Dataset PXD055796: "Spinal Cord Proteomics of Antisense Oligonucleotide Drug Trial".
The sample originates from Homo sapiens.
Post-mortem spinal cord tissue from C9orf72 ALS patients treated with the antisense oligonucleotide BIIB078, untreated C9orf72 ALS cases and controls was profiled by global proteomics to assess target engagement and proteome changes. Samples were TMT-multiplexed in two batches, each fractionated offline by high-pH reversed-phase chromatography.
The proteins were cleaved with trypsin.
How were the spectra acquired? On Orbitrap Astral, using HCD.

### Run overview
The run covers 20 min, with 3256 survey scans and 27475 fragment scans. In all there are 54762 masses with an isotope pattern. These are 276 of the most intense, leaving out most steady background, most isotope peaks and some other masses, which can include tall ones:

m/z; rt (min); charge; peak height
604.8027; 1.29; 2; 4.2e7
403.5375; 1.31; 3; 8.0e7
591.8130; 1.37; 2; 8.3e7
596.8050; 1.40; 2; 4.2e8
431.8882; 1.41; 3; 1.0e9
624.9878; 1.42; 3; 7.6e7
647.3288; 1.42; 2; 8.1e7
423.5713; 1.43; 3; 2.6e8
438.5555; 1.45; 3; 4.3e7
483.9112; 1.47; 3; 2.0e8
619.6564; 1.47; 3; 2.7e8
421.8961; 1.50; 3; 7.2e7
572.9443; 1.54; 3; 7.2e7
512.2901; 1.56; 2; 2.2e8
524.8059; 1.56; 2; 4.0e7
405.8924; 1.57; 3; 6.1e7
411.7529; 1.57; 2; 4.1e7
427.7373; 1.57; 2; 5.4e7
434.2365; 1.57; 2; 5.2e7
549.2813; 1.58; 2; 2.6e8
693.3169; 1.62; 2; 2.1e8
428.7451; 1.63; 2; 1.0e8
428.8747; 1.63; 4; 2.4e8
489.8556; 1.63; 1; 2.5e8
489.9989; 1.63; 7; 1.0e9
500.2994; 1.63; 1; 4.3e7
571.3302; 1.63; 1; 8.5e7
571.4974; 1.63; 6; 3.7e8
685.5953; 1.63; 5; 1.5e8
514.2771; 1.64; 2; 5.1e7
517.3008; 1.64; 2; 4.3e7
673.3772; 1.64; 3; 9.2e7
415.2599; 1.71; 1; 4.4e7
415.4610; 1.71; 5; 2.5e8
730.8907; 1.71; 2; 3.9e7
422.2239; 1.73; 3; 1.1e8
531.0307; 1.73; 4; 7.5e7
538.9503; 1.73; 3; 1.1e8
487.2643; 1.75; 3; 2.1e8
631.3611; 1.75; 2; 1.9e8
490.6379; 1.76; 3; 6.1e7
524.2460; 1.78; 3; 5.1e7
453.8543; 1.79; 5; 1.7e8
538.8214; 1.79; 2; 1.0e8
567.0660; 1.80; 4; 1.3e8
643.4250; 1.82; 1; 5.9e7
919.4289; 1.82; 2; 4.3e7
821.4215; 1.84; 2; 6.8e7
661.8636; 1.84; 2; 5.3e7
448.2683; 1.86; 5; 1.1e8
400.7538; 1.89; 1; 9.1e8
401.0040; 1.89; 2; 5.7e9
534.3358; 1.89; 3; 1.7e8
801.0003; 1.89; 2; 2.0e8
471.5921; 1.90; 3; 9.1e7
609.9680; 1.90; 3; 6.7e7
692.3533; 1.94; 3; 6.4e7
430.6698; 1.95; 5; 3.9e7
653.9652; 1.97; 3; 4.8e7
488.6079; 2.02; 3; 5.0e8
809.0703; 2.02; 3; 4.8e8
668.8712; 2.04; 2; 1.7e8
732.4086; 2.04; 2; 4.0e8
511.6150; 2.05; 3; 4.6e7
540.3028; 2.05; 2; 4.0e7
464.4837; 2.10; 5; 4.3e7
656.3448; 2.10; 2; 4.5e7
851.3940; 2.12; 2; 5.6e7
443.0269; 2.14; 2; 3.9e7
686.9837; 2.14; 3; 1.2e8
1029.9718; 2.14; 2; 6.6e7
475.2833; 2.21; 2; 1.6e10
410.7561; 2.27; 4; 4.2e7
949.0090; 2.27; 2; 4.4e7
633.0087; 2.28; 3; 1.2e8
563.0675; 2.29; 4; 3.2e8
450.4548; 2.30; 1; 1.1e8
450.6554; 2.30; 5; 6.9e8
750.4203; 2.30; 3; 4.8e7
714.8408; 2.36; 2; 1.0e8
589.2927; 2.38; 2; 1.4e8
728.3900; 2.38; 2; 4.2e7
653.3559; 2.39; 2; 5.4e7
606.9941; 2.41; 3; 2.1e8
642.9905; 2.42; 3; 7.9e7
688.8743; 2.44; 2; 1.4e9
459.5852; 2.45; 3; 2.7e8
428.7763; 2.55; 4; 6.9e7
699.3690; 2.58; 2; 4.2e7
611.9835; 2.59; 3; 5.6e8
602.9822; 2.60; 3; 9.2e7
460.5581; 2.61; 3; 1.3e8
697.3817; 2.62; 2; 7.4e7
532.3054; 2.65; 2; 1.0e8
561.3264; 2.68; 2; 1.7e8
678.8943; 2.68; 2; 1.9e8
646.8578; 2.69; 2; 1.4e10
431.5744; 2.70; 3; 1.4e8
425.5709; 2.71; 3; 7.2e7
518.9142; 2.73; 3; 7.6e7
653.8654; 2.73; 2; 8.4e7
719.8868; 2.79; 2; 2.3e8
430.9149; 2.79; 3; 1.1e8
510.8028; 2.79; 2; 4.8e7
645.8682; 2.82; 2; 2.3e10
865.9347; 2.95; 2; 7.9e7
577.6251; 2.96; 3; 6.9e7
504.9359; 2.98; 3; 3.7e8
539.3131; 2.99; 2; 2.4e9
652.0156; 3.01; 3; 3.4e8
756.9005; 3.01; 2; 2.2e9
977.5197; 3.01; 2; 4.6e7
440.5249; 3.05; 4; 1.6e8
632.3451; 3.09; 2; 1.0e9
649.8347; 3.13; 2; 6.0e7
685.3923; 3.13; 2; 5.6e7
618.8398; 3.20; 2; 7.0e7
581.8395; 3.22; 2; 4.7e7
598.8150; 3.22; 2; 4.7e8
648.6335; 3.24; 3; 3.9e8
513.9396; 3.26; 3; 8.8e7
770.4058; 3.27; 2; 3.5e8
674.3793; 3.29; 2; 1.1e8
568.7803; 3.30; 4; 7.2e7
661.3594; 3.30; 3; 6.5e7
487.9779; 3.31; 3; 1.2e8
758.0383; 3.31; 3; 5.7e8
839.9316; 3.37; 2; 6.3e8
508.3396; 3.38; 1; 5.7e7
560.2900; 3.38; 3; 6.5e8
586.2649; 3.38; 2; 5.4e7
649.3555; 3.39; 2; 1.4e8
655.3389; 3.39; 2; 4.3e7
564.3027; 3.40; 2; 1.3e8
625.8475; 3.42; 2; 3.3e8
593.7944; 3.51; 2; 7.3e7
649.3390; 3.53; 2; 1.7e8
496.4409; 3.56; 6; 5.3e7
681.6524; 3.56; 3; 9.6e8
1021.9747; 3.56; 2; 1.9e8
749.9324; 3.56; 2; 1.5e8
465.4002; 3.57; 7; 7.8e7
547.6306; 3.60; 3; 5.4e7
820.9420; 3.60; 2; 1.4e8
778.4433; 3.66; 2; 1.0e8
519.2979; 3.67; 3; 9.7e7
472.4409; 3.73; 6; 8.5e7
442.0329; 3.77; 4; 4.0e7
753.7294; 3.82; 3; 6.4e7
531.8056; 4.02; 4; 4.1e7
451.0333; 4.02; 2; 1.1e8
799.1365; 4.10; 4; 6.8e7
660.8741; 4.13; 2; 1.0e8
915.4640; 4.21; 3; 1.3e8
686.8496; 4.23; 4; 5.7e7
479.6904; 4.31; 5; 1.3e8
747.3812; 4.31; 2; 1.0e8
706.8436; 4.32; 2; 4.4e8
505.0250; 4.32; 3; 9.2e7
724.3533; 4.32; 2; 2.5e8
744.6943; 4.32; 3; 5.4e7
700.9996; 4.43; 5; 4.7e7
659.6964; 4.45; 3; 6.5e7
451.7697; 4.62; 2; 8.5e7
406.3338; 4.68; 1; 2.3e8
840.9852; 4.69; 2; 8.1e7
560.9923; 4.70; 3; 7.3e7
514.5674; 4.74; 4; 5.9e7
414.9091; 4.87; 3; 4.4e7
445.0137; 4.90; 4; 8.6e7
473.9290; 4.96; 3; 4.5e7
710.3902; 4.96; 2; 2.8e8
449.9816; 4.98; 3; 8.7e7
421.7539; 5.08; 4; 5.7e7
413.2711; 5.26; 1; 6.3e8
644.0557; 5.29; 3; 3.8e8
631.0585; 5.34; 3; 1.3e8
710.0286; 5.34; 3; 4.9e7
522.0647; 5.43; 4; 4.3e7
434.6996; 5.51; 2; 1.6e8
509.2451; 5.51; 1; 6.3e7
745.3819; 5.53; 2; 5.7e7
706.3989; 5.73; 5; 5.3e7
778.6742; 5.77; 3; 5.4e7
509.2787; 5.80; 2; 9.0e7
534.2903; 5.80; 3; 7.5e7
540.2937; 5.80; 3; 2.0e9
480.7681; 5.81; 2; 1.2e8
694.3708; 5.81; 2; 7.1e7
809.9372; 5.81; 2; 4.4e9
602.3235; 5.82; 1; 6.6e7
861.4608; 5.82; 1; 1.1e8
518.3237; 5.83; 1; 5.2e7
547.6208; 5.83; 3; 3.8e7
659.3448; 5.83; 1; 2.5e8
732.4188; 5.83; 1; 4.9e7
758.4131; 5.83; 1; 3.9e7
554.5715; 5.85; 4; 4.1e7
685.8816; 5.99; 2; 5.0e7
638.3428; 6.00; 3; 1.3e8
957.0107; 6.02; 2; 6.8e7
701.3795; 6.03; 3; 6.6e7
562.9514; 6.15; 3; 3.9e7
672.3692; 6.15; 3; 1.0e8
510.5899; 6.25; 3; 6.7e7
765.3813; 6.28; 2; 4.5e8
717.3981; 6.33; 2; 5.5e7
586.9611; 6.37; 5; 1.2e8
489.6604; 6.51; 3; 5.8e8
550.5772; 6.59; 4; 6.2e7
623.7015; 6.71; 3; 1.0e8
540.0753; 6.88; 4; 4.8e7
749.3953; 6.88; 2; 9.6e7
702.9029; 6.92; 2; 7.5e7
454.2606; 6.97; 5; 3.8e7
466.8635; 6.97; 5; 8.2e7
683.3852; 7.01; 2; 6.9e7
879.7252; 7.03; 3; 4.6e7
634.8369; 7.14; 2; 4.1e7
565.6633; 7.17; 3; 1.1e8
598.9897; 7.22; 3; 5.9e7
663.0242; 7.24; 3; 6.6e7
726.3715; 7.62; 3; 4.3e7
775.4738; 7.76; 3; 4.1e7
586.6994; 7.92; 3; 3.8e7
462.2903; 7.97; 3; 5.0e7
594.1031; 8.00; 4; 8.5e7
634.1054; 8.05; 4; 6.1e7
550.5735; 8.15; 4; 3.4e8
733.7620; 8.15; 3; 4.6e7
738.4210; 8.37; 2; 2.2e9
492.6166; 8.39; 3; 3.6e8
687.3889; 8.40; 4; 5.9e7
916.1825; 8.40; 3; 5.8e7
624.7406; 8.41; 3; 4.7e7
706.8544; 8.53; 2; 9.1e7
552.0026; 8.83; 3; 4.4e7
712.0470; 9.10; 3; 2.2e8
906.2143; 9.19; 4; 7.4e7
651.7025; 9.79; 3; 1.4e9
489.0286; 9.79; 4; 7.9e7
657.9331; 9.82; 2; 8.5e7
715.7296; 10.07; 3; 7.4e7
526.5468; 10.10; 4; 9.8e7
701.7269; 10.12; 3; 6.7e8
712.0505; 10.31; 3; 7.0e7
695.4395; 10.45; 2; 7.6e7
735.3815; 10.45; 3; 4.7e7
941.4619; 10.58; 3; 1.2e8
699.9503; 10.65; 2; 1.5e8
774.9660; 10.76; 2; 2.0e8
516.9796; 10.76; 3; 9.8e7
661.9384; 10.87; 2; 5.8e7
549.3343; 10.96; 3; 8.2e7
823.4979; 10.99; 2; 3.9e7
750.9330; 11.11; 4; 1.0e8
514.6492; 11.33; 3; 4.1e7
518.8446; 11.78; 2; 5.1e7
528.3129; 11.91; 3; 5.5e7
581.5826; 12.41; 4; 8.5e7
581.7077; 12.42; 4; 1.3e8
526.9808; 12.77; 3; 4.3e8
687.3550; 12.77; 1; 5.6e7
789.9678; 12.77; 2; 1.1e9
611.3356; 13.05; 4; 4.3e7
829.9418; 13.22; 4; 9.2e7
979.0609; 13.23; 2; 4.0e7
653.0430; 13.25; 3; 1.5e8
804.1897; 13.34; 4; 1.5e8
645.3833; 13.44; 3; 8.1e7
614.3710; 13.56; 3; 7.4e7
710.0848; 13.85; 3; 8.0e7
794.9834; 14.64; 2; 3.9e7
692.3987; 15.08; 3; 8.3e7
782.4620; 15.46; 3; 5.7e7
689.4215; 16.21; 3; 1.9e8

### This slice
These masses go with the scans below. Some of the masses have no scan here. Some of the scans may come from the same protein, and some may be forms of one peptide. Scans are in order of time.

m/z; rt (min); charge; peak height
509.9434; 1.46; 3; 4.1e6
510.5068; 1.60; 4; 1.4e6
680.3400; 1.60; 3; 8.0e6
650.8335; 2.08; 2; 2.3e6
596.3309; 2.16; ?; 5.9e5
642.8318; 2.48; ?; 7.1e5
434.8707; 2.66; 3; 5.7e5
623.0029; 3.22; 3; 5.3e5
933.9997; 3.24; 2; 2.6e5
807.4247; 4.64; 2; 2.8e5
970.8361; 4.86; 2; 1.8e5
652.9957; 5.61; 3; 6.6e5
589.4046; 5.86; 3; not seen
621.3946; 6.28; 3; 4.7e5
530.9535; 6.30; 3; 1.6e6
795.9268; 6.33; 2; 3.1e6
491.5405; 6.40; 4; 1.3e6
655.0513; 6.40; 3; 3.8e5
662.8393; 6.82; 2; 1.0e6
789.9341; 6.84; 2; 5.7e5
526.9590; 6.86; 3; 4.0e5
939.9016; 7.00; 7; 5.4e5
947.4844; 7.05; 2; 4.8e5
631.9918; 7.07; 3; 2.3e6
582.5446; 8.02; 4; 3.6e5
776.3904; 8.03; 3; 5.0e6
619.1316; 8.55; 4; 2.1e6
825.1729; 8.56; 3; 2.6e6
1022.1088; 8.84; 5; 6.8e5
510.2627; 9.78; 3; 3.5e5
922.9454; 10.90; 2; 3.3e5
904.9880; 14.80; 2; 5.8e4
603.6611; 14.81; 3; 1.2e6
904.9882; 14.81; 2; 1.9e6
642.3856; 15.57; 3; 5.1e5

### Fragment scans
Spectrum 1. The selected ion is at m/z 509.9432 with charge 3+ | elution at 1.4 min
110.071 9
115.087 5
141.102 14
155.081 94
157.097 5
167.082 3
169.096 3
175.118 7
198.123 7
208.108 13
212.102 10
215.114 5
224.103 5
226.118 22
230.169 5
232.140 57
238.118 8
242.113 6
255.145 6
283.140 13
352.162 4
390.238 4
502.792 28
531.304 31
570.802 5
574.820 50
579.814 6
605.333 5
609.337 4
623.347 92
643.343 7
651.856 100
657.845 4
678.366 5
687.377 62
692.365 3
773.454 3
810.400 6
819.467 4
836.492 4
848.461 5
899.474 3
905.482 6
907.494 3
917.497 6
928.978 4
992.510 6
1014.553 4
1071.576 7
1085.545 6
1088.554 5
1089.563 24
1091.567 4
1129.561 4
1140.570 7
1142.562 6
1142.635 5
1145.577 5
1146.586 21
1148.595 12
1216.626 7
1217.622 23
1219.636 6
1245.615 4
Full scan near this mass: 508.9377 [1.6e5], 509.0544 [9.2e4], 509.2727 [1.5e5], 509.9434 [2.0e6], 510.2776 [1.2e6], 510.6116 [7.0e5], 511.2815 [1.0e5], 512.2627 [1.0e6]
Labelled peaks:
- y1, 175.118
- y2, 232.140
- y4++, 390.238
- y5, 836.492
- y7++, 502.792
- y8++, 531.304
- y9++, 574.820
- y10++, 623.347
- y11++, 651.856
- y12++, 687.377
- b2, 155.081
- b3, 226.118
- b4, 283.140
- y2-NH3, 215.114
- y5-NH3, 819.467
- y11-NH3++, 643.343
- y12-H2O++, 678.366
- b3-H2O, 208.108
- a3, 198.123
- a4, 255.145
- internal-PA-CO, 141.102
- internal-PA, 169.096
- internal-GPS-H2O, 224.103
- internal-GPS, 242.113
Best hit: GPAGPSGPAGK[TMTpro]DGR
Estimated confidence: 0.99

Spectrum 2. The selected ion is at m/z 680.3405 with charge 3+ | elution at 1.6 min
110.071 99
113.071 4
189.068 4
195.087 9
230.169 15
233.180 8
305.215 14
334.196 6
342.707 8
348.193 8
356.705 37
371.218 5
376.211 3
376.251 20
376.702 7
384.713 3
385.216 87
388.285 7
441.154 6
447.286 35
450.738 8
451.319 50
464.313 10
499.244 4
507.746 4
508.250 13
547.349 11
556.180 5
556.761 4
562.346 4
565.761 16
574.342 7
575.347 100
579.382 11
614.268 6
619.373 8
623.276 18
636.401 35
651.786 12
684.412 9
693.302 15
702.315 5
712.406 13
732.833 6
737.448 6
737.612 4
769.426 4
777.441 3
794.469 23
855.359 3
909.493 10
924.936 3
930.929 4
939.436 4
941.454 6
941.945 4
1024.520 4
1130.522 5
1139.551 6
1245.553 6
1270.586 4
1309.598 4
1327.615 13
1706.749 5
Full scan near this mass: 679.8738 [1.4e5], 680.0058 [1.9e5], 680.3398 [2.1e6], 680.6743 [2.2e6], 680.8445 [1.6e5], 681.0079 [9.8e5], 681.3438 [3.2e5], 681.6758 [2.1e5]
Labelled peaks:
- y1, 451.319
- y2, 579.382
- y3, 636.401
- y4, 737.448
- y5, 794.469
- y6, 909.493
- y7, 1024.520
- y8, 1139.551
- y9, 1270.586
- y10, 1327.615
- y11++, 732.833
- b1, 376.251
- b2, 447.286
- b3, 575.347
- b4, 712.406
- b4++, 356.705
- b5, 769.426
- b5++, 385.216
- b6++, 450.738
- b7++, 508.250
- b8, 1130.522
- b8++, 565.761
- b9, 1245.553
- b9++, 623.276
- b10++, 651.786
- b11++, 702.315
- y2-NH3, 562.346
- y3-NH3, 619.373
- y5-NH3, 777.441
- y10-H2O, 1309.598
- b4-NH3++, 348.193
- b5-H2O++, 376.211
- b5-NH3++, 376.702
- b7-H2O++, 499.244
- b8-H2O++, 556.761
- b9-H2O++, 614.268
- b11-H2O++, 693.302
- a3, 547.349
- a4, 684.412
- internal-GM, 189.068
- internal-HG, 195.087
- internal-HGMD, 441.154
- Imm-H, 110.071
- intact tag, 305.215
Best hit: [TMTpro]-AAQHGMDDDGTGQK[TMTpro]
Estimated confidence: 0.99

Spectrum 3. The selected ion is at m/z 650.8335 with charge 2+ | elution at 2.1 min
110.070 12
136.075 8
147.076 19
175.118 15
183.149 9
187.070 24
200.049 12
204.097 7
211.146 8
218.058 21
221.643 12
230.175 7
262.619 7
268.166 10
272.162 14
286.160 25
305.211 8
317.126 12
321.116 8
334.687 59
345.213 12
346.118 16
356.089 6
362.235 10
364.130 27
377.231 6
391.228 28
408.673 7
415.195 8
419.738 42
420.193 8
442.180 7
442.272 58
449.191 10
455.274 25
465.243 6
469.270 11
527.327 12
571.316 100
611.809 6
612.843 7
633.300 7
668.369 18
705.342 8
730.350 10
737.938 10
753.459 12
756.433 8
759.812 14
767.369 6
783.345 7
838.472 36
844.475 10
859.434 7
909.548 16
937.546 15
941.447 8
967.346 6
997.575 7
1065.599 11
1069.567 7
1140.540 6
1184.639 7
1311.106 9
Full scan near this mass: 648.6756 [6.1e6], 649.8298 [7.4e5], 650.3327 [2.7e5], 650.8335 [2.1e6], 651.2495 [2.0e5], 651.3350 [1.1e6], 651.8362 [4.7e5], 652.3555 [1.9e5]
Labelled peaks:
- y1, 147.076
- y2, 204.097
- y3, 364.130
- y6, 633.300
- y7, 730.350
- b1, 442.272
- b2, 571.316
- b3, 668.369
- b4++, 391.228
- b5, 838.472
- b5++, 419.738
- b6, 937.546
- b6++, 469.270
- y2-NH3, 187.070
- y3-H2O, 346.118
- a6, 909.548
- internal-C[Carbamidomethyl]G, 218.058
- internal-PIG, 268.166
- internal-GVC[Carbamidomethyl], 317.126
- Imm-H, 110.070
- intact tag, 305.211
Best hit: [TMTpro]-HEPIGVC[Carbamidomethyl]GQ
Estimated confidence: 0.99

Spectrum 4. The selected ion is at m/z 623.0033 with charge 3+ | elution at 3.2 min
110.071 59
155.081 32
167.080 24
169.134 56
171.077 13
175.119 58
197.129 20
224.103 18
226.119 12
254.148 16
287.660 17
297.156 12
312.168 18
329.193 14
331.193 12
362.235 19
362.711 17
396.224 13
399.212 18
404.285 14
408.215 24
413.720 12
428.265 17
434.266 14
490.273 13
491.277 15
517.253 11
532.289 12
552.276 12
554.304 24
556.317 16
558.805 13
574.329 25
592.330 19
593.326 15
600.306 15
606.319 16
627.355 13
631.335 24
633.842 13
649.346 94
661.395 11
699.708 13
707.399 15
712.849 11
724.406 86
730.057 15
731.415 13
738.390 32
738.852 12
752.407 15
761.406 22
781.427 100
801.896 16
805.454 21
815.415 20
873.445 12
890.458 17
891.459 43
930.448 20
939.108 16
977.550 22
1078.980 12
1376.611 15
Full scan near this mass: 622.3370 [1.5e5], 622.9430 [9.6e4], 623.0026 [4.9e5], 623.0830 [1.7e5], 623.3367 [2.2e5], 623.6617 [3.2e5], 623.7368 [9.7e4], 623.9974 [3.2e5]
Labelled peaks:
- y1, 175.119
- y3, 329.193
- y4, 428.265
- y6, 556.317
- y7, 627.355
- y8, 724.406
- y8++, 362.711
- y9, 781.427
- y11, 977.550
- b1, 362.235
- b2, 491.277
- b3, 592.330
- b4, 649.346
- b7, 890.458
- y3-NH3, 312.168
- b4-H2O, 631.335
- b6-H2O, 815.415
- internal-GPA, 226.119
- internal-GPV, 254.148
- internal-PAGA, 297.156
- internal-PAGAV, 396.224
Best hit: [TMTpro]-GETGPSGPVGPAGAVGPR
Estimated confidence: 0.99

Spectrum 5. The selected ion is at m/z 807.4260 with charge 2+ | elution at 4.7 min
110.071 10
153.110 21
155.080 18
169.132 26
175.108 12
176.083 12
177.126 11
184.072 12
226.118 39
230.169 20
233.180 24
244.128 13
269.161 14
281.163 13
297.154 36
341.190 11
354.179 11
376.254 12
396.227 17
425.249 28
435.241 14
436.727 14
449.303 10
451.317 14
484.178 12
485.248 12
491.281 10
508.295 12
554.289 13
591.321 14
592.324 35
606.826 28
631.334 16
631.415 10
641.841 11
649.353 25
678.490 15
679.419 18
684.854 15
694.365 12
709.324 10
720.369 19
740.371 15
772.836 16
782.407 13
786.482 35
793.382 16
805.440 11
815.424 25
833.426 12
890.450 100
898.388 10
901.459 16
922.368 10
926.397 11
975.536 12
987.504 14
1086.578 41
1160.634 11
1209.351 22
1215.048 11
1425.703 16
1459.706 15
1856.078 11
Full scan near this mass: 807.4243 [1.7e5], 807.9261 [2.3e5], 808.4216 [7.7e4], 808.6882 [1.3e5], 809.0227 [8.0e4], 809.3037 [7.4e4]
Relative to scan 4, the neutral mass is about 253.15 Da lighter. Shared peaks include scan 4's b2, b3, b4 and b7.
Labelled peaks:
- y2, 175.108
- b2, 491.281
- b3, 592.324
- b4, 649.353
- b6, 833.426
- b7, 890.450
- b8, 987.504
- b9, 1086.578
- b4-H2O, 631.334
- b6-H2O, 815.424
- a6, 805.440
- internal-GPA, 226.118
- internal-PAGA, 297.154
- internal-PAGAV, 396.227
Best hit: [TMTpro]-GETGPSGPVGPAGAVG
Estimated confidence: 0.99

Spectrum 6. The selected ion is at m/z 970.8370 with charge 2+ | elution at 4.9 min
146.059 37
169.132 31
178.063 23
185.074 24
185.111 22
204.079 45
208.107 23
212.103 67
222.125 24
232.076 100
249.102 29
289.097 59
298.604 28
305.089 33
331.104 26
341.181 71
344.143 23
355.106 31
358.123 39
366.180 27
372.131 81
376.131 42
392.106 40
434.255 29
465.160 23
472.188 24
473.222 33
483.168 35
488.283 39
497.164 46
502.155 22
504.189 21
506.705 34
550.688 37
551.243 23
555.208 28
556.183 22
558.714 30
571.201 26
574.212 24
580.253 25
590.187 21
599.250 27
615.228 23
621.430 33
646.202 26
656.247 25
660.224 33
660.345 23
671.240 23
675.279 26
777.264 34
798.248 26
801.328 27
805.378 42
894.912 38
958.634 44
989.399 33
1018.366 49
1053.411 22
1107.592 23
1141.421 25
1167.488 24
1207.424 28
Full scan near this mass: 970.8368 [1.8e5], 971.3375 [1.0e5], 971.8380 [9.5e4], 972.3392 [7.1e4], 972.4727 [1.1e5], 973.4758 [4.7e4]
Labelled peaks: no assignments
Best hit: unidentified

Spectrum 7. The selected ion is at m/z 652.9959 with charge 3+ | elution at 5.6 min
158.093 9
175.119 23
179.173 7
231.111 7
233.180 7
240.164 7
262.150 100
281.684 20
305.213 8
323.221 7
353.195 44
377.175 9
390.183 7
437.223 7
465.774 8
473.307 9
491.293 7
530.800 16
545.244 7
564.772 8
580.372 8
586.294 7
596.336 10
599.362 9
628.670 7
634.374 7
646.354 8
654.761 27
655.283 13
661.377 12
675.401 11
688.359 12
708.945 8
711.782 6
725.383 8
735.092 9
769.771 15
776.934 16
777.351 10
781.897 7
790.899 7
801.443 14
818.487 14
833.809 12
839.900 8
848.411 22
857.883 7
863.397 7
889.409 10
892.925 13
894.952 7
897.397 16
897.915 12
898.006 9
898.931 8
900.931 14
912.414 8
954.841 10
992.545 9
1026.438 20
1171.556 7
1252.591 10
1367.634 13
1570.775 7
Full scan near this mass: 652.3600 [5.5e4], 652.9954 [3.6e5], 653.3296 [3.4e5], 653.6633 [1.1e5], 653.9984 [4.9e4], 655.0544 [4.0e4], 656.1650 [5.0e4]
Labelled peaks:
- y1, 175.119
- y2, 262.150
- y3, 377.175
- y5, 655.283
- y7, 897.397
- y8, 1026.438
- y10, 1252.591
- y11, 1367.634
- b3++, 353.195
- b6++, 530.800
- b9++, 725.383
- b10++, 790.899
- b11++, 848.411
- y1-NH3, 158.093
- b3-NH3, 688.359
- b4-NH3, 801.443
- b10-H2O++, 781.897
- b11-NH3++, 839.900
- intact tag, 305.213
Best hit: [TMTpro]-REDILENQFMDSR
Estimated confidence: 0.99

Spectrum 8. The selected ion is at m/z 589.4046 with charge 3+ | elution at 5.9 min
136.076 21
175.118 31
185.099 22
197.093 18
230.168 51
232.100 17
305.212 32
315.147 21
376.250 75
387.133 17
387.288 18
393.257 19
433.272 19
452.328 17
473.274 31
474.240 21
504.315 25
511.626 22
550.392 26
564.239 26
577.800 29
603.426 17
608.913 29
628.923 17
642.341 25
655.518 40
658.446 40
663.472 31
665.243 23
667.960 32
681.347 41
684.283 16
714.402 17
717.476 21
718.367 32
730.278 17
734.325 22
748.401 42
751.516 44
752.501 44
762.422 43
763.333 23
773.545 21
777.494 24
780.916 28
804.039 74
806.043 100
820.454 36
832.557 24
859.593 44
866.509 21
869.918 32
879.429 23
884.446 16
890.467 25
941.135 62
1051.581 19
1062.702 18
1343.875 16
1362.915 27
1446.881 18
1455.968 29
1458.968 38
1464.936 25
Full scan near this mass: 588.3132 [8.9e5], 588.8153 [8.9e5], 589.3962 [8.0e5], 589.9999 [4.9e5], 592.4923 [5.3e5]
Labelled peaks:
- y2, 550.392
- y3, 663.472
- y5, 859.593
- b1, 376.250
- b6++, 608.913
- b7++, 658.446
- intact tag, 305.212
Best hit: [TMTpro]-AVK[TMTpro]PVLVK[TMTpro]
Estimated confidence: 0.50
Alternatives: none of these (0.50)

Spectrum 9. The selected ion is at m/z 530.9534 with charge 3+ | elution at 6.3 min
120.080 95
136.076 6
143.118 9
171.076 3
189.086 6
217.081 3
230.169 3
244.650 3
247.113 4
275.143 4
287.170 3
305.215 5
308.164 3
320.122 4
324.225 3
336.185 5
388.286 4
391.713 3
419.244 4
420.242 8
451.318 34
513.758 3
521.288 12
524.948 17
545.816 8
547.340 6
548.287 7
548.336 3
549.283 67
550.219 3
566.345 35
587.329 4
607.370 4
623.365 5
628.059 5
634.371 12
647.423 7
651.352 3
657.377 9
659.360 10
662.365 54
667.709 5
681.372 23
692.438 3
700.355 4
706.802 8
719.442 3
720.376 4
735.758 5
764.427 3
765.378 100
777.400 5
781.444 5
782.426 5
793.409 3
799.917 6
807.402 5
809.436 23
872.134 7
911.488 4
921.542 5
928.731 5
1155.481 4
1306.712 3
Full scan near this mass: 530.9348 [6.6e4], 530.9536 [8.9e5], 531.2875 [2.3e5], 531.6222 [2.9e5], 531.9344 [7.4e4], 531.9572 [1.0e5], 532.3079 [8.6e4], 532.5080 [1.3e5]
Labelled peaks:
- y1, 451.318
- y2, 566.345
- y3, 681.372
- y4, 782.426
- y4++, 391.713
- b1, 420.242
- b2, 549.283
- b3, 662.365
- b4, 809.436
- y2-H2O, 548.336
- a2, 521.288
- a3, 634.371
- a4, 781.444
- precursor-H2O+++, 524.948
- internal-TD-CO, 189.086
- internal-TD, 217.081
- Imm-F, 120.080
- intact tag, 305.215
Best hit: [TMTpro]-DELFTDDK[TMTpro]
Estimated confidence: 0.99

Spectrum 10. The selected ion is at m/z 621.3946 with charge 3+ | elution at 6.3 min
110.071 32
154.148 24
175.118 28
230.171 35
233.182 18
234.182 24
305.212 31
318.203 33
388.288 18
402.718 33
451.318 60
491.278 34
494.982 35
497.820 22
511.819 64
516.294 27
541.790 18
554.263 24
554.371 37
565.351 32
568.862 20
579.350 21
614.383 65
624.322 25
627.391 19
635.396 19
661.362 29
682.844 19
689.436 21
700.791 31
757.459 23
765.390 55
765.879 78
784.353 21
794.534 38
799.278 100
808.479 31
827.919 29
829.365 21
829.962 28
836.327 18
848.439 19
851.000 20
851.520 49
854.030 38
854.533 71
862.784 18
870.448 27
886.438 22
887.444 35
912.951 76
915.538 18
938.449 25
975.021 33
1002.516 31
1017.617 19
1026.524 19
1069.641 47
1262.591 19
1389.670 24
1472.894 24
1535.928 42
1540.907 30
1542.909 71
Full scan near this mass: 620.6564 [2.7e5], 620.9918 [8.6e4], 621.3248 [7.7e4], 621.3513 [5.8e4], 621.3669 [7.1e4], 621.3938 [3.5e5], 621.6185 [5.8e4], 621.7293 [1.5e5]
Labelled peaks:
- y1, 451.318
- y2, 614.383
- b2, 794.534
- b4++, 511.819
- intact tag, 305.212
Best hit: [TMTpro]-GK[TMTpro]PMIIYK[TMTpro]
Estimated confidence: 0.65
Alternatives: none of these (0.35)

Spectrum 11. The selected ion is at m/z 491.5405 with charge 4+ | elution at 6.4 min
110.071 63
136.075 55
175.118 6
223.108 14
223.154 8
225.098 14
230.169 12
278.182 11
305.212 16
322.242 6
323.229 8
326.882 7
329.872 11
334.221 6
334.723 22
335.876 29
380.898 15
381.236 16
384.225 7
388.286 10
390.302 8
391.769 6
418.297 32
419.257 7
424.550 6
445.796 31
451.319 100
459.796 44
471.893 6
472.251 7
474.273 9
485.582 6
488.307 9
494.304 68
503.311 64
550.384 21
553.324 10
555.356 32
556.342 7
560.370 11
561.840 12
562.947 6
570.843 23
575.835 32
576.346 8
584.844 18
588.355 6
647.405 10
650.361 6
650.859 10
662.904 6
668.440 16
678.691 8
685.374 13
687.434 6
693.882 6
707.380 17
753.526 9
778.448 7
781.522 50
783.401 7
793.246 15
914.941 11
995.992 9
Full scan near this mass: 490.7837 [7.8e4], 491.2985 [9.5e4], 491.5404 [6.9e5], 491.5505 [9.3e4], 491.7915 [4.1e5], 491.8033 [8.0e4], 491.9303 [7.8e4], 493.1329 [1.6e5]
Labelled peaks:
- y1, 451.319
- y2, 550.384
- b1, 418.297
- b2, 555.356
- b2++, 278.182
- b3, 668.440
- b3++, 334.723
- b4, 781.522
- b5++, 459.796
- b6++, 503.311
- b6+++, 335.876
- b7++, 584.844
- b8++, 650.361
- b9++, 707.380
- y3-NH3, 647.405
- y4-NH3, 778.448
- b6-H2O++, 494.304
- b7-H2O++, 575.835
- a1, 390.302
- a4, 753.526
- internal-HS, 225.098
- Imm-H, 110.071
- Imm-Y, 136.075
- intact tag, 305.212
Best hit: [TMTpro]-LHLLHSYMNVK[TMTpro]
Estimated confidence: 0.99

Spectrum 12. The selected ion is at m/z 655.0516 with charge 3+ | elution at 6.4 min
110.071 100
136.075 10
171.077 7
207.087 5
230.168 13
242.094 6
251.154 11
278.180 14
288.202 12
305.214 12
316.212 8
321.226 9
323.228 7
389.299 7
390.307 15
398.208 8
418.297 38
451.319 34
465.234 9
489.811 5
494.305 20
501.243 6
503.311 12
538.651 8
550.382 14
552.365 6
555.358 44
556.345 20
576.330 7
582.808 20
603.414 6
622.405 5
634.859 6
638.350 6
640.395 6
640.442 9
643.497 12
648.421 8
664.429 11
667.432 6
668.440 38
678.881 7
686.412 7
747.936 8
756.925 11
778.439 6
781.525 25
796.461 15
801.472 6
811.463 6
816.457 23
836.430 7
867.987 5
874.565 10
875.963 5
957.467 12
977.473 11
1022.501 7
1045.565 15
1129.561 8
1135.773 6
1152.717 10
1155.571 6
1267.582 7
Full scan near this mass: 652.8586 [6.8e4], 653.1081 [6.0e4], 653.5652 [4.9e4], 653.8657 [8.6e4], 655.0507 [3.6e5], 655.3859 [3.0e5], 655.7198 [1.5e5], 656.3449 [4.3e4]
The same neutral mass as scan 11, at another charge and at about the same time. Recurring here: that scan's b1, b2, b2++, b3, b4, b6++, y1 and y2.
Labelled peaks:
- y1, 451.319
- y2, 550.382
- y3, 664.429
- y6, 1045.565
- b1, 418.297
- b2, 555.358
- b2++, 278.180
- b3, 668.440
- b4, 781.525
- b6++, 503.311
- y4-NH3, 778.439
- y7-H2O++, 582.808
- b6-H2O++, 494.305
- a1, 390.307
- a3, 640.442
- internal-LHSY, 501.243
- Imm-H, 110.071
- Imm-Y, 136.075
- intact tag, 305.214
Best hit: [TMTpro]-LHLLHSYMNVK[TMTpro]
Estimated confidence: 0.99

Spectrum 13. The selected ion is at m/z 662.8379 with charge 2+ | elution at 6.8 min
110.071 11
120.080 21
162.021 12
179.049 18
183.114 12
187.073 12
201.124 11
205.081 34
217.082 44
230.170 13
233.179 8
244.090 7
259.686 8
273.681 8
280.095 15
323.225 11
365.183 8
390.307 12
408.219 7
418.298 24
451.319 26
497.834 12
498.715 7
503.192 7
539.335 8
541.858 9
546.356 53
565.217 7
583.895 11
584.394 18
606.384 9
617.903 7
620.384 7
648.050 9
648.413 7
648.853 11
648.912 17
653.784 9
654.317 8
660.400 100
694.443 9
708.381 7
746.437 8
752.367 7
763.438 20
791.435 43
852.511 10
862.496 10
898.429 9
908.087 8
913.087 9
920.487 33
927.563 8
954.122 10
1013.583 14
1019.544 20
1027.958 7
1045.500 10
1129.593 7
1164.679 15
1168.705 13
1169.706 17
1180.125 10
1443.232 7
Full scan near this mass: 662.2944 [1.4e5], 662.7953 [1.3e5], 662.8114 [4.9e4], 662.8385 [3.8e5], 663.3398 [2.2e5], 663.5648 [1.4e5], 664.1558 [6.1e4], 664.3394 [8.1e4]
Labelled peaks:
- y2, 205.081
- b1, 418.298
- b2, 546.356
- b3, 660.400
- b4, 791.435
- b5, 920.487
- b6, 1019.544
- y2-H2O, 187.073
- a1, 390.307
- internal-QNME, 503.192
Best hit: [TMTpro]-LQNMEVTDA
Estimated confidence: 0.99

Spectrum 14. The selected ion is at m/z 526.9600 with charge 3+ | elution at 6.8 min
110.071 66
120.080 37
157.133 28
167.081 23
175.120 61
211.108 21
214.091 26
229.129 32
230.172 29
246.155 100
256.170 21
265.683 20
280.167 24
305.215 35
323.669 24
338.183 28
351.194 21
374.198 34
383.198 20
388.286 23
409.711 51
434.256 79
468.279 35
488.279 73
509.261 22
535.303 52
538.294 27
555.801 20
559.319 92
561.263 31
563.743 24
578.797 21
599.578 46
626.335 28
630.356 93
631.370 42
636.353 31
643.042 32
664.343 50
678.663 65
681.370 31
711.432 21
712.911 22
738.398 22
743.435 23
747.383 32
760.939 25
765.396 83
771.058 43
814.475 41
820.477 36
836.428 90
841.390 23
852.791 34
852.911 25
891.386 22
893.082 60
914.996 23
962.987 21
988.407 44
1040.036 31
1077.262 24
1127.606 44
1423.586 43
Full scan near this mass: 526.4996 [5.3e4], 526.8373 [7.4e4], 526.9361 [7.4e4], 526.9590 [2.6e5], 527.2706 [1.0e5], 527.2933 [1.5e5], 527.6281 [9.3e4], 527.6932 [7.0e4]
Labelled peaks:
- y1, 175.120
- y2, 246.155
- y4, 488.279
- y5, 559.319
- y5++, 280.167
- y6, 630.356
- y7, 743.435
- y8, 814.475
- b1, 434.256
- b2, 535.303
- b3, 664.343
- b4, 765.396
- b5, 836.428
- y2-NH3, 229.129
- y11-H2O, 1127.606
- b4-H2O, 747.383
- a3, 636.353
- intact tag, 305.215
Best hit: [TMTpro]-ETETALAALEAR
Estimated confidence: 0.99

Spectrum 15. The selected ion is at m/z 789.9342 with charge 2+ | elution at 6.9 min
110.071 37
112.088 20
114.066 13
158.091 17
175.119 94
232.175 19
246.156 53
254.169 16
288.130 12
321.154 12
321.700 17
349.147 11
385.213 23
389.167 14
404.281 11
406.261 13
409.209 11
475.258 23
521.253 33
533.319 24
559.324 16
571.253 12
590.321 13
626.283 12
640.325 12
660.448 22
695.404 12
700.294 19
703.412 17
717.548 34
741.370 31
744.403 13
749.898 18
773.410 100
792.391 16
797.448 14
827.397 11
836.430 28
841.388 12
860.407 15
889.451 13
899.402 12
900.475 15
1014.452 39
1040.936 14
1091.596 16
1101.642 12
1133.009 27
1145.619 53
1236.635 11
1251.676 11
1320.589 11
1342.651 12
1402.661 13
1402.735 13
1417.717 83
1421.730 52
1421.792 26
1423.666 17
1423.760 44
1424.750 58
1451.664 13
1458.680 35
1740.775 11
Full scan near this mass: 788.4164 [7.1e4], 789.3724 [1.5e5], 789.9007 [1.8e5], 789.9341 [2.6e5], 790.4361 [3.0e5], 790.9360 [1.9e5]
Same neutral mass as scan 14, in a different charge state and at about the same time. Shared peaks include scan 14's b5, y1, y2 and y5.
Labelled peaks:
- y1, 175.119
- y2, 246.156
- y5, 559.324
- y11, 1145.619
- b5, 836.430
- b8, 1091.596
- y1-NH3, 158.091
- y8-NH3, 797.448
- a1, 406.261
- Imm-R-NH3, 112.088
Best hit: [TMTpro]-ETETALAALEAR
Estimated confidence: 0.99

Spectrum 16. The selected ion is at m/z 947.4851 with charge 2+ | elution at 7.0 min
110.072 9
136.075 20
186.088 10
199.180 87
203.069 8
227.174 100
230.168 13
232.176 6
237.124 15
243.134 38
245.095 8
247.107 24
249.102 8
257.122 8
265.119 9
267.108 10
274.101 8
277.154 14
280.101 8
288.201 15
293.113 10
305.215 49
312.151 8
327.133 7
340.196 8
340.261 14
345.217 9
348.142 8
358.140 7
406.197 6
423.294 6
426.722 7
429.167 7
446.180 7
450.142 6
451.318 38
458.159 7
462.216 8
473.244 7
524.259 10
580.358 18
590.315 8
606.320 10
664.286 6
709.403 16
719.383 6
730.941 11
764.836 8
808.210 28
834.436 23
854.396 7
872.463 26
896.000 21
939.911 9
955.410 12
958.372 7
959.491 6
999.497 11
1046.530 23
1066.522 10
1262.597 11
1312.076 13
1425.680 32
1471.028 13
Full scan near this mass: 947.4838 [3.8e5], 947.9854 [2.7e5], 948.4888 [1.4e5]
Labelled peaks:
- y1, 451.318
- y2, 580.358
- y3, 709.403
- y4, 872.463
- y5, 959.491
- y6, 1046.530
- y8, 1262.597
- y9, 1425.680
- b2, 227.174
- b3, 340.261
- a2, 199.180
- internal-LEY, 406.197
- Imm-Y, 136.075
- intact tag, 305.215
Best hit: LLLEYTDSSYEEK[TMTpro]
Estimated confidence: 0.99

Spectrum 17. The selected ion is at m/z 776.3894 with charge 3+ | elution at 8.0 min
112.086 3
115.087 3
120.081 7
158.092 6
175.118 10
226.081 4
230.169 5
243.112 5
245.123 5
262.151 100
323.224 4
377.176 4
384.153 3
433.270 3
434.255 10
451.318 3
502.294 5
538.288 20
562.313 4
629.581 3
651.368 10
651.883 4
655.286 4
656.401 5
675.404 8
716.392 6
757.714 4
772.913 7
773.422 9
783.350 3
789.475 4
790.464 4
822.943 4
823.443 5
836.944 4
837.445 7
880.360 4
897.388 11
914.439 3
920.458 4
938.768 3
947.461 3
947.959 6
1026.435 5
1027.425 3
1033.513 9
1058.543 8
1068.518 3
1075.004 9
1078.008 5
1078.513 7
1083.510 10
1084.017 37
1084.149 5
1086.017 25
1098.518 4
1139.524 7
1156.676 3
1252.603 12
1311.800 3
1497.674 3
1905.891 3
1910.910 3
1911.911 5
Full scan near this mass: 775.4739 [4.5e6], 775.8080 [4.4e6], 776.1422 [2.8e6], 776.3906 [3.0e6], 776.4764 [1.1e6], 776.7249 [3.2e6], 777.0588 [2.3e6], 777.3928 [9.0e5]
Relative to scan 7, this peptide measures about 370.18 Da heavier. Recurring here: that scan's y1, y2, y3, y5, y7, y8 and y10. Moved by the same mass, divided by the ion's charge: that scan's b3++ to 538.288 (b6++ here), b11++ to 1033.513 (b14++ here).
Labelled peaks:
- y1, 175.118
- y2, 262.151
- y3, 377.176
- y5, 655.286
- y6, 783.350
- y7, 897.388
- y8, 1026.435
- y9, 1139.524
- y10, 1252.603
- y15++, 947.461
- b1, 434.255
- b2, 562.313
- b3, 675.404
- b6++, 538.288
- b8++, 651.368
- b10++, 772.913
- b11++, 836.944
- b14++, 1033.513
- y1-NH3, 158.092
- y2-NH3, 245.123
- y7-NH3, 880.360
- b6-NH3, 1058.543
- b15-NH3++, 1068.518
- Imm-R-NH3, 112.086
- Imm-F, 120.081
- b11++ 13C, 837.445
- y15++ 13C, 947.959
Best hit: [TMTpro]-EQIREDILENQFMDSR
Estimated confidence: 0.99

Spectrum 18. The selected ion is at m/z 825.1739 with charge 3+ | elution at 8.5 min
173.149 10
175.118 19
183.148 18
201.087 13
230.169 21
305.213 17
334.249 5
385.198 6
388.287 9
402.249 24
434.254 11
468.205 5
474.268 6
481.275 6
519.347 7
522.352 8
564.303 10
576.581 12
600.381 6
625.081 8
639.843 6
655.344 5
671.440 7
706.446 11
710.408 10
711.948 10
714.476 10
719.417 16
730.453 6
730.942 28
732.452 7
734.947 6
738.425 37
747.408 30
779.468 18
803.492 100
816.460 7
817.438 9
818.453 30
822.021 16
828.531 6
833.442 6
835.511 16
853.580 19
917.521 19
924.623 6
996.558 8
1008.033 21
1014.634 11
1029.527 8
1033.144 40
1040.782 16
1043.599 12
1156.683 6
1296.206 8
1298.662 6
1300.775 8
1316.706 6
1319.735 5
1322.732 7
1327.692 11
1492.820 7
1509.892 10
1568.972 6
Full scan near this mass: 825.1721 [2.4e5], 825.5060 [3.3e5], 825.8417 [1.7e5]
Labelled peaks:
- y2, 522.352
- y4, 706.446
- y5, 803.492
- y5++, 402.249
- y10++, 828.531
- b4, 747.408
- b5, 818.453
- b8++, 730.942
- b9++, 779.468
- internal-APLK[TMTpro], 714.476
- internal-PLK[TMTpro]PL, 853.580
- intact tag, 305.213
Best hit: [TMTpro]-AQGWAPLK[TMTpro]PLPPSAK[TMTpro]
Estimated confidence: 0.99

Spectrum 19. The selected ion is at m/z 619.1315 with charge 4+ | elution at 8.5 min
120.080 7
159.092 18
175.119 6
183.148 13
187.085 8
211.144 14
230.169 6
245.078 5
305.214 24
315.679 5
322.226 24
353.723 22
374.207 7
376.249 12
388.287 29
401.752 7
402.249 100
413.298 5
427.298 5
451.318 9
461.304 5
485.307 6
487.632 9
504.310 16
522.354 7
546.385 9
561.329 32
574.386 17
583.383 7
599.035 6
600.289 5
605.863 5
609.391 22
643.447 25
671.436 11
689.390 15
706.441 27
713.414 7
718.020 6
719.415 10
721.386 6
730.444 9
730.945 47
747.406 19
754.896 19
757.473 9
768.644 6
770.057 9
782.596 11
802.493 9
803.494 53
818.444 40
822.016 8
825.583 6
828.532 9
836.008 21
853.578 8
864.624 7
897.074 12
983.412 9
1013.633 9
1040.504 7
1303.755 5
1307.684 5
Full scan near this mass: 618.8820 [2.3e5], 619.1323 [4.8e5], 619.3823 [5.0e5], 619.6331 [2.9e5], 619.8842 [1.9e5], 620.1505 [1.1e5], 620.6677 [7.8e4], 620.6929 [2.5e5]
The same neutral mass as scan 18, at another charge and at about the same time. Shared peaks include scan 18's b4, b5, b8++, y2, y4, y5, y5++ and y10++.
Labelled peaks:
- y1, 451.318
- y2, 522.354
- y3, 609.391
- y4, 706.441
- y4++, 353.723
- y5, 803.494
- y5++, 402.249
- y7, 1013.633
- y10++, 828.532
- b1, 376.249
- b2, 504.310
- b3, 561.329
- b4, 747.406
- b5, 818.444
- b8++, 730.945
- b10++, 836.008
- a4, 719.415
- internal-PL-CO, 183.148
- internal-PL, 211.144
- internal-PLK[TMTpro], 643.447
- internal-PLK[TMTpro]PL, 853.578
- Imm-W, 159.092
- intact tag, 305.214
Best hit: [TMTpro]-AQGWAPLK[TMTpro]PLPPSAK[TMTpro]
Estimated confidence: 0.99

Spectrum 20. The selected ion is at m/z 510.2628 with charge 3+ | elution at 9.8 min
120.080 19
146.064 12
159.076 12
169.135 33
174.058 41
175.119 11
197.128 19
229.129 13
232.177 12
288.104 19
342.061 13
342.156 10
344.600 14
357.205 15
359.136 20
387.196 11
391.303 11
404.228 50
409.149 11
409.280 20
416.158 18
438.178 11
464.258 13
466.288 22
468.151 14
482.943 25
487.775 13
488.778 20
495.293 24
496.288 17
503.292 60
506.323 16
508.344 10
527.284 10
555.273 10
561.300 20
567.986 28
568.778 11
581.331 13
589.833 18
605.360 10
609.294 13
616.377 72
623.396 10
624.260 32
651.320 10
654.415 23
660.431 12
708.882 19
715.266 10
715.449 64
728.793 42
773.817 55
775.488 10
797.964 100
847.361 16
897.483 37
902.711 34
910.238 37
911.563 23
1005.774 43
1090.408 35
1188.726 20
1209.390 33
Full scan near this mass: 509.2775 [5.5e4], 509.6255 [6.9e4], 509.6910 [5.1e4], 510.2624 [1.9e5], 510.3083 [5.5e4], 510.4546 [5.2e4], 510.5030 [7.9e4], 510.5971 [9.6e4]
Labelled peaks:
- y1, 175.119
- y4, 404.228
- y5, 503.292
- y6, 616.377
- y7, 715.449
- y9, 911.563
- b1, 174.058
- b2, 288.104
- b3, 359.136
- b4, 416.158
- b7, 715.266
- y2-NH3, 229.129
- y4-NH3, 387.196
- a1, 146.064
- internal-PVVI, 409.280
Best hit: [Acetyl]-MNAGSDPVVIVSAAR
Estimated confidence: 0.99

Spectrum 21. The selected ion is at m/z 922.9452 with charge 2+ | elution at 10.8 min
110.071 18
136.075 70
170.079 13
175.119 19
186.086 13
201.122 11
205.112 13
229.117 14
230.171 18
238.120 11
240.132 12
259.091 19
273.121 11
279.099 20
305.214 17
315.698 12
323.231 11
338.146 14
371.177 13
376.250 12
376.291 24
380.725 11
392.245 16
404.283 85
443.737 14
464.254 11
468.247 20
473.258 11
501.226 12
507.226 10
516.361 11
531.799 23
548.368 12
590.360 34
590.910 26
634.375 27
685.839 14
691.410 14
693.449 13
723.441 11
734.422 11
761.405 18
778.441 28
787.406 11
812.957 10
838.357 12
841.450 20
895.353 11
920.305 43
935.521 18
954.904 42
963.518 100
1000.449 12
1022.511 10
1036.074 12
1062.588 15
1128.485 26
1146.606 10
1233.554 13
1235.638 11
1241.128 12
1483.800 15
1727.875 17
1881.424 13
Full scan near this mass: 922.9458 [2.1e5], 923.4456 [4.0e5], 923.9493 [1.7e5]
Labelled peaks:
- b1, 404.283
- b2, 590.360
- b3, 691.410
- b4, 778.441
- b6, 963.518
- b7, 1062.588
- y2-H2O, 229.117
- a1, 376.291
- a6, 935.521
- internal-SGQ, 273.121
- Imm-Y, 136.075
- intact tag, 305.214
Best hit: [TMTpro]-VWTSGQVEEYDLD
Estimated confidence: 0.99

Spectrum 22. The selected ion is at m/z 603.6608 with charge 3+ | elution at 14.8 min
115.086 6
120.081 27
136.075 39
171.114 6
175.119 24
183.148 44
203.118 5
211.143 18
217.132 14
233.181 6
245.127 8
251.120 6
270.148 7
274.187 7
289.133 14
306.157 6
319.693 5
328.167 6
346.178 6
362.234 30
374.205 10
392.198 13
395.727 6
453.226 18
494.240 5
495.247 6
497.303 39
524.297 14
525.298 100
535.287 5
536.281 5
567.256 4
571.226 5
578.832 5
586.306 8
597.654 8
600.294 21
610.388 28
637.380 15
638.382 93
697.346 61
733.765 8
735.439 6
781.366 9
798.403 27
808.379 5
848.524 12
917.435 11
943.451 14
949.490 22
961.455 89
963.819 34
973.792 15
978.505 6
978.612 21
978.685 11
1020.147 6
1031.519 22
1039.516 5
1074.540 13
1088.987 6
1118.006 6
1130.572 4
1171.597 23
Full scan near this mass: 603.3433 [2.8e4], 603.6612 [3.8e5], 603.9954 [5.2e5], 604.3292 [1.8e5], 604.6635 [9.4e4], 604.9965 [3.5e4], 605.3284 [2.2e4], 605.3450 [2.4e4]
Labelled peaks:
- y1, 175.119
- y2, 306.157
- y3, 453.226
- y4, 600.294
- y5, 697.346
- y6, 798.403
- y7, 961.455
- y8, 1074.540
- y9, 1171.597
- y9++, 586.306
- b1, 362.234
- b2, 525.298
- b3, 638.382
- b4, 735.439
- b5, 848.524
- y2-NH3, 289.133
- y6-NH3, 781.366
- y7-H2O, 943.451
- a2, 497.303
- a3, 610.388
- precursor-H2O+++, 597.654
- internal-IP-CO, 183.148
- internal-IP, 211.143
- internal-PF-CO, 217.132
- internal-PF, 245.127
- internal-TPF-H2O, 328.167
- internal-TPF, 346.178
- internal-YIP, 374.205
- internal-PFF, 392.198
- Imm-F, 120.081
- Imm-Y, 136.075
Best hit: [TMTpro]-GYIPIYTPFFMR
Estimated confidence: 0.99

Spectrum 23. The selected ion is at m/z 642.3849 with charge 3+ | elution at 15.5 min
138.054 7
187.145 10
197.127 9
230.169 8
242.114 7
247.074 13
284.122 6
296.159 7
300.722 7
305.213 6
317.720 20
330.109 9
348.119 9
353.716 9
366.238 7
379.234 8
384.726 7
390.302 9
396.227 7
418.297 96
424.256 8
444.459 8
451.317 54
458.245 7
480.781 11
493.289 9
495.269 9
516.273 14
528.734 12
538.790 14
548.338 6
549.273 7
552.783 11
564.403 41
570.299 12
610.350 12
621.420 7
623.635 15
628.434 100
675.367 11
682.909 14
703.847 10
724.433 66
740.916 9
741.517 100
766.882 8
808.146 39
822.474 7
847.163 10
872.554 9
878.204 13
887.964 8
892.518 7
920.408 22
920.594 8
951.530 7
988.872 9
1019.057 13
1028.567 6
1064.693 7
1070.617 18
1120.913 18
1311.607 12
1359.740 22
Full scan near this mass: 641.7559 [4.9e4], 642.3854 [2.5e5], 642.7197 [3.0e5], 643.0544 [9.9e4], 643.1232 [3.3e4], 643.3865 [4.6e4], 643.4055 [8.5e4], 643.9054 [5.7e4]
Labelled peaks:
- y1, 451.317
- y2, 564.403
- y3, 724.433
- b1, 418.297
- b3, 628.434
- b4, 741.517
- b5, 872.554
- b7-H2O, 1070.617
- a1, 390.302
- internal-MD, 247.074
- internal-MDT-H2O, 330.109
- internal-MDT, 348.119
- intact tag, 305.213
Best hit: [TMTpro]-LPLLMDTLC[Carbamidomethyl]LK[TMTpro]
Estimated confidence: 0.99

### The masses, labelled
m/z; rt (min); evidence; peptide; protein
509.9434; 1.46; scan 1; GPAGPSGPAGK[TMTpro]DGR; COL1A2
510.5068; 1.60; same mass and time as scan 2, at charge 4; [TMTpro]-AAQHGMDDDGTGQK[TMTpro]; GSN
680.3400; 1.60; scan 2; [TMTpro]-AAQHGMDDDGTGQK[TMTpro]; GSN
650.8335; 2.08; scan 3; [TMTpro]-HEPIGVC[Carbamidomethyl]GQ; ALDH1A1 (or a close relative)
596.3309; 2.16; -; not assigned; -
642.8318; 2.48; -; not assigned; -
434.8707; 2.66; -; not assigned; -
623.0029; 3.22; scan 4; [TMTpro]-GETGPSGPVGPAGAVGPR; COL1A2
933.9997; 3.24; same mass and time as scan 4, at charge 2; [TMTpro]-GETGPSGPVGPAGAVGPR; COL1A2
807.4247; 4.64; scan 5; [TMTpro]-GETGPSGPVGPAGAVG; COL1A2
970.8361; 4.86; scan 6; not assigned; -
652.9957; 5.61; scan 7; [TMTpro]-REDILENQFMDSR; GSTM2
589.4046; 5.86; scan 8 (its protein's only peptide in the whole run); [TMTpro]-AVK[TMTpro]PVLVK[TMTpro] (uncertain); ELAPOR2, if the peptide is right (rests on one peptide)
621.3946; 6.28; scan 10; [TMTpro]-GK[TMTpro]PMIIYK[TMTpro] (uncertain); GSN, if the peptide is right
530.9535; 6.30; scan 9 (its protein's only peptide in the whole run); [TMTpro]-DELFTDDK[TMTpro]; CPT2 (rests on one peptide)
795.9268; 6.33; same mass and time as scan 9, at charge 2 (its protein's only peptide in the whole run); [TMTpro]-DELFTDDK[TMTpro]; CPT2 (rests on one peptide)
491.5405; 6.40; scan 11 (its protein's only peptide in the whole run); [TMTpro]-LHLLHSYMNVK[TMTpro]; OTUD7B (rests on one peptide)
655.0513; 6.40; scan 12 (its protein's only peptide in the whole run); [TMTpro]-LHLLHSYMNVK[TMTpro]; OTUD7B (rests on one peptide)
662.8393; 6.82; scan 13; [TMTpro]-LQNMEVTDA; SARS1
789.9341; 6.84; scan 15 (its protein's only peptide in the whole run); [TMTpro]-ETETALAALEAR; CEP170B (rests on one peptide)
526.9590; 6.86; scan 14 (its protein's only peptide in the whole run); [TMTpro]-ETETALAALEAR; CEP170B (rests on one peptide)
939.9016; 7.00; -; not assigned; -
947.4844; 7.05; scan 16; LLLEYTDSSYEEK[TMTpro]; GSTM2 (or a close relative)
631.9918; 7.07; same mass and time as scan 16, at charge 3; LLLEYTDSSYEEK[TMTpro]; GSTM2 (or a close relative)
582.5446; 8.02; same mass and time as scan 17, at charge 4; [TMTpro]-EQIREDILENQFMDSR; GSTM2
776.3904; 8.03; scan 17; [TMTpro]-EQIREDILENQFMDSR; GSTM2
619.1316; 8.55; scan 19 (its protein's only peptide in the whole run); [TMTpro]-AQGWAPLK[TMTpro]PLPPSAK[TMTpro]; CPNE1 (rests on one peptide)
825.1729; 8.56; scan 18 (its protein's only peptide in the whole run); [TMTpro]-AQGWAPLK[TMTpro]PLPPSAK[TMTpro]; CPNE1 (rests on one peptide)
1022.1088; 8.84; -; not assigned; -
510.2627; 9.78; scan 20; [Acetyl]-MNAGSDPVVIVSAAR; ACAT2
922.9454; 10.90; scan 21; [TMTpro]-VWTSGQVEEYDLD; AQP1
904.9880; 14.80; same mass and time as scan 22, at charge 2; [TMTpro]-GYIPIYTPFFMR; SARS1
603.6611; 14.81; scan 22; [TMTpro]-GYIPIYTPFFMR; SARS1
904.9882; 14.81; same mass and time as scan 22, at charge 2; [TMTpro]-GYIPIYTPFFMR; SARS1
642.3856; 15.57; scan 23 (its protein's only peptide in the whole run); [TMTpro]-LPLLMDTLC[Carbamidomethyl]LK[TMTpro]; ARHGEF16 (rests on one peptide)

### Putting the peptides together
- Scans 1, 4 and 5: 3 peptides of Collagen alpha-2(I) chain (COL1A2, P08123). These scans cover residues 979-996 and 1054-1067 of its 1366 residues.
- Scans 7, 16 and 17: 3 peptides of Glutathione S-transferase Mu 2 (GSTM2, P28161). These scans cover residues 19-31 and 93-108 of its 218 residues. 1 of the peptides could also come from a close relative.
- Scans 13 and 22: 2 peptides of Serine--tRNA ligase, cytoplasmic (SARS1, P49591). These scans cover residues 219-230 and 506-514 of its 514 residues.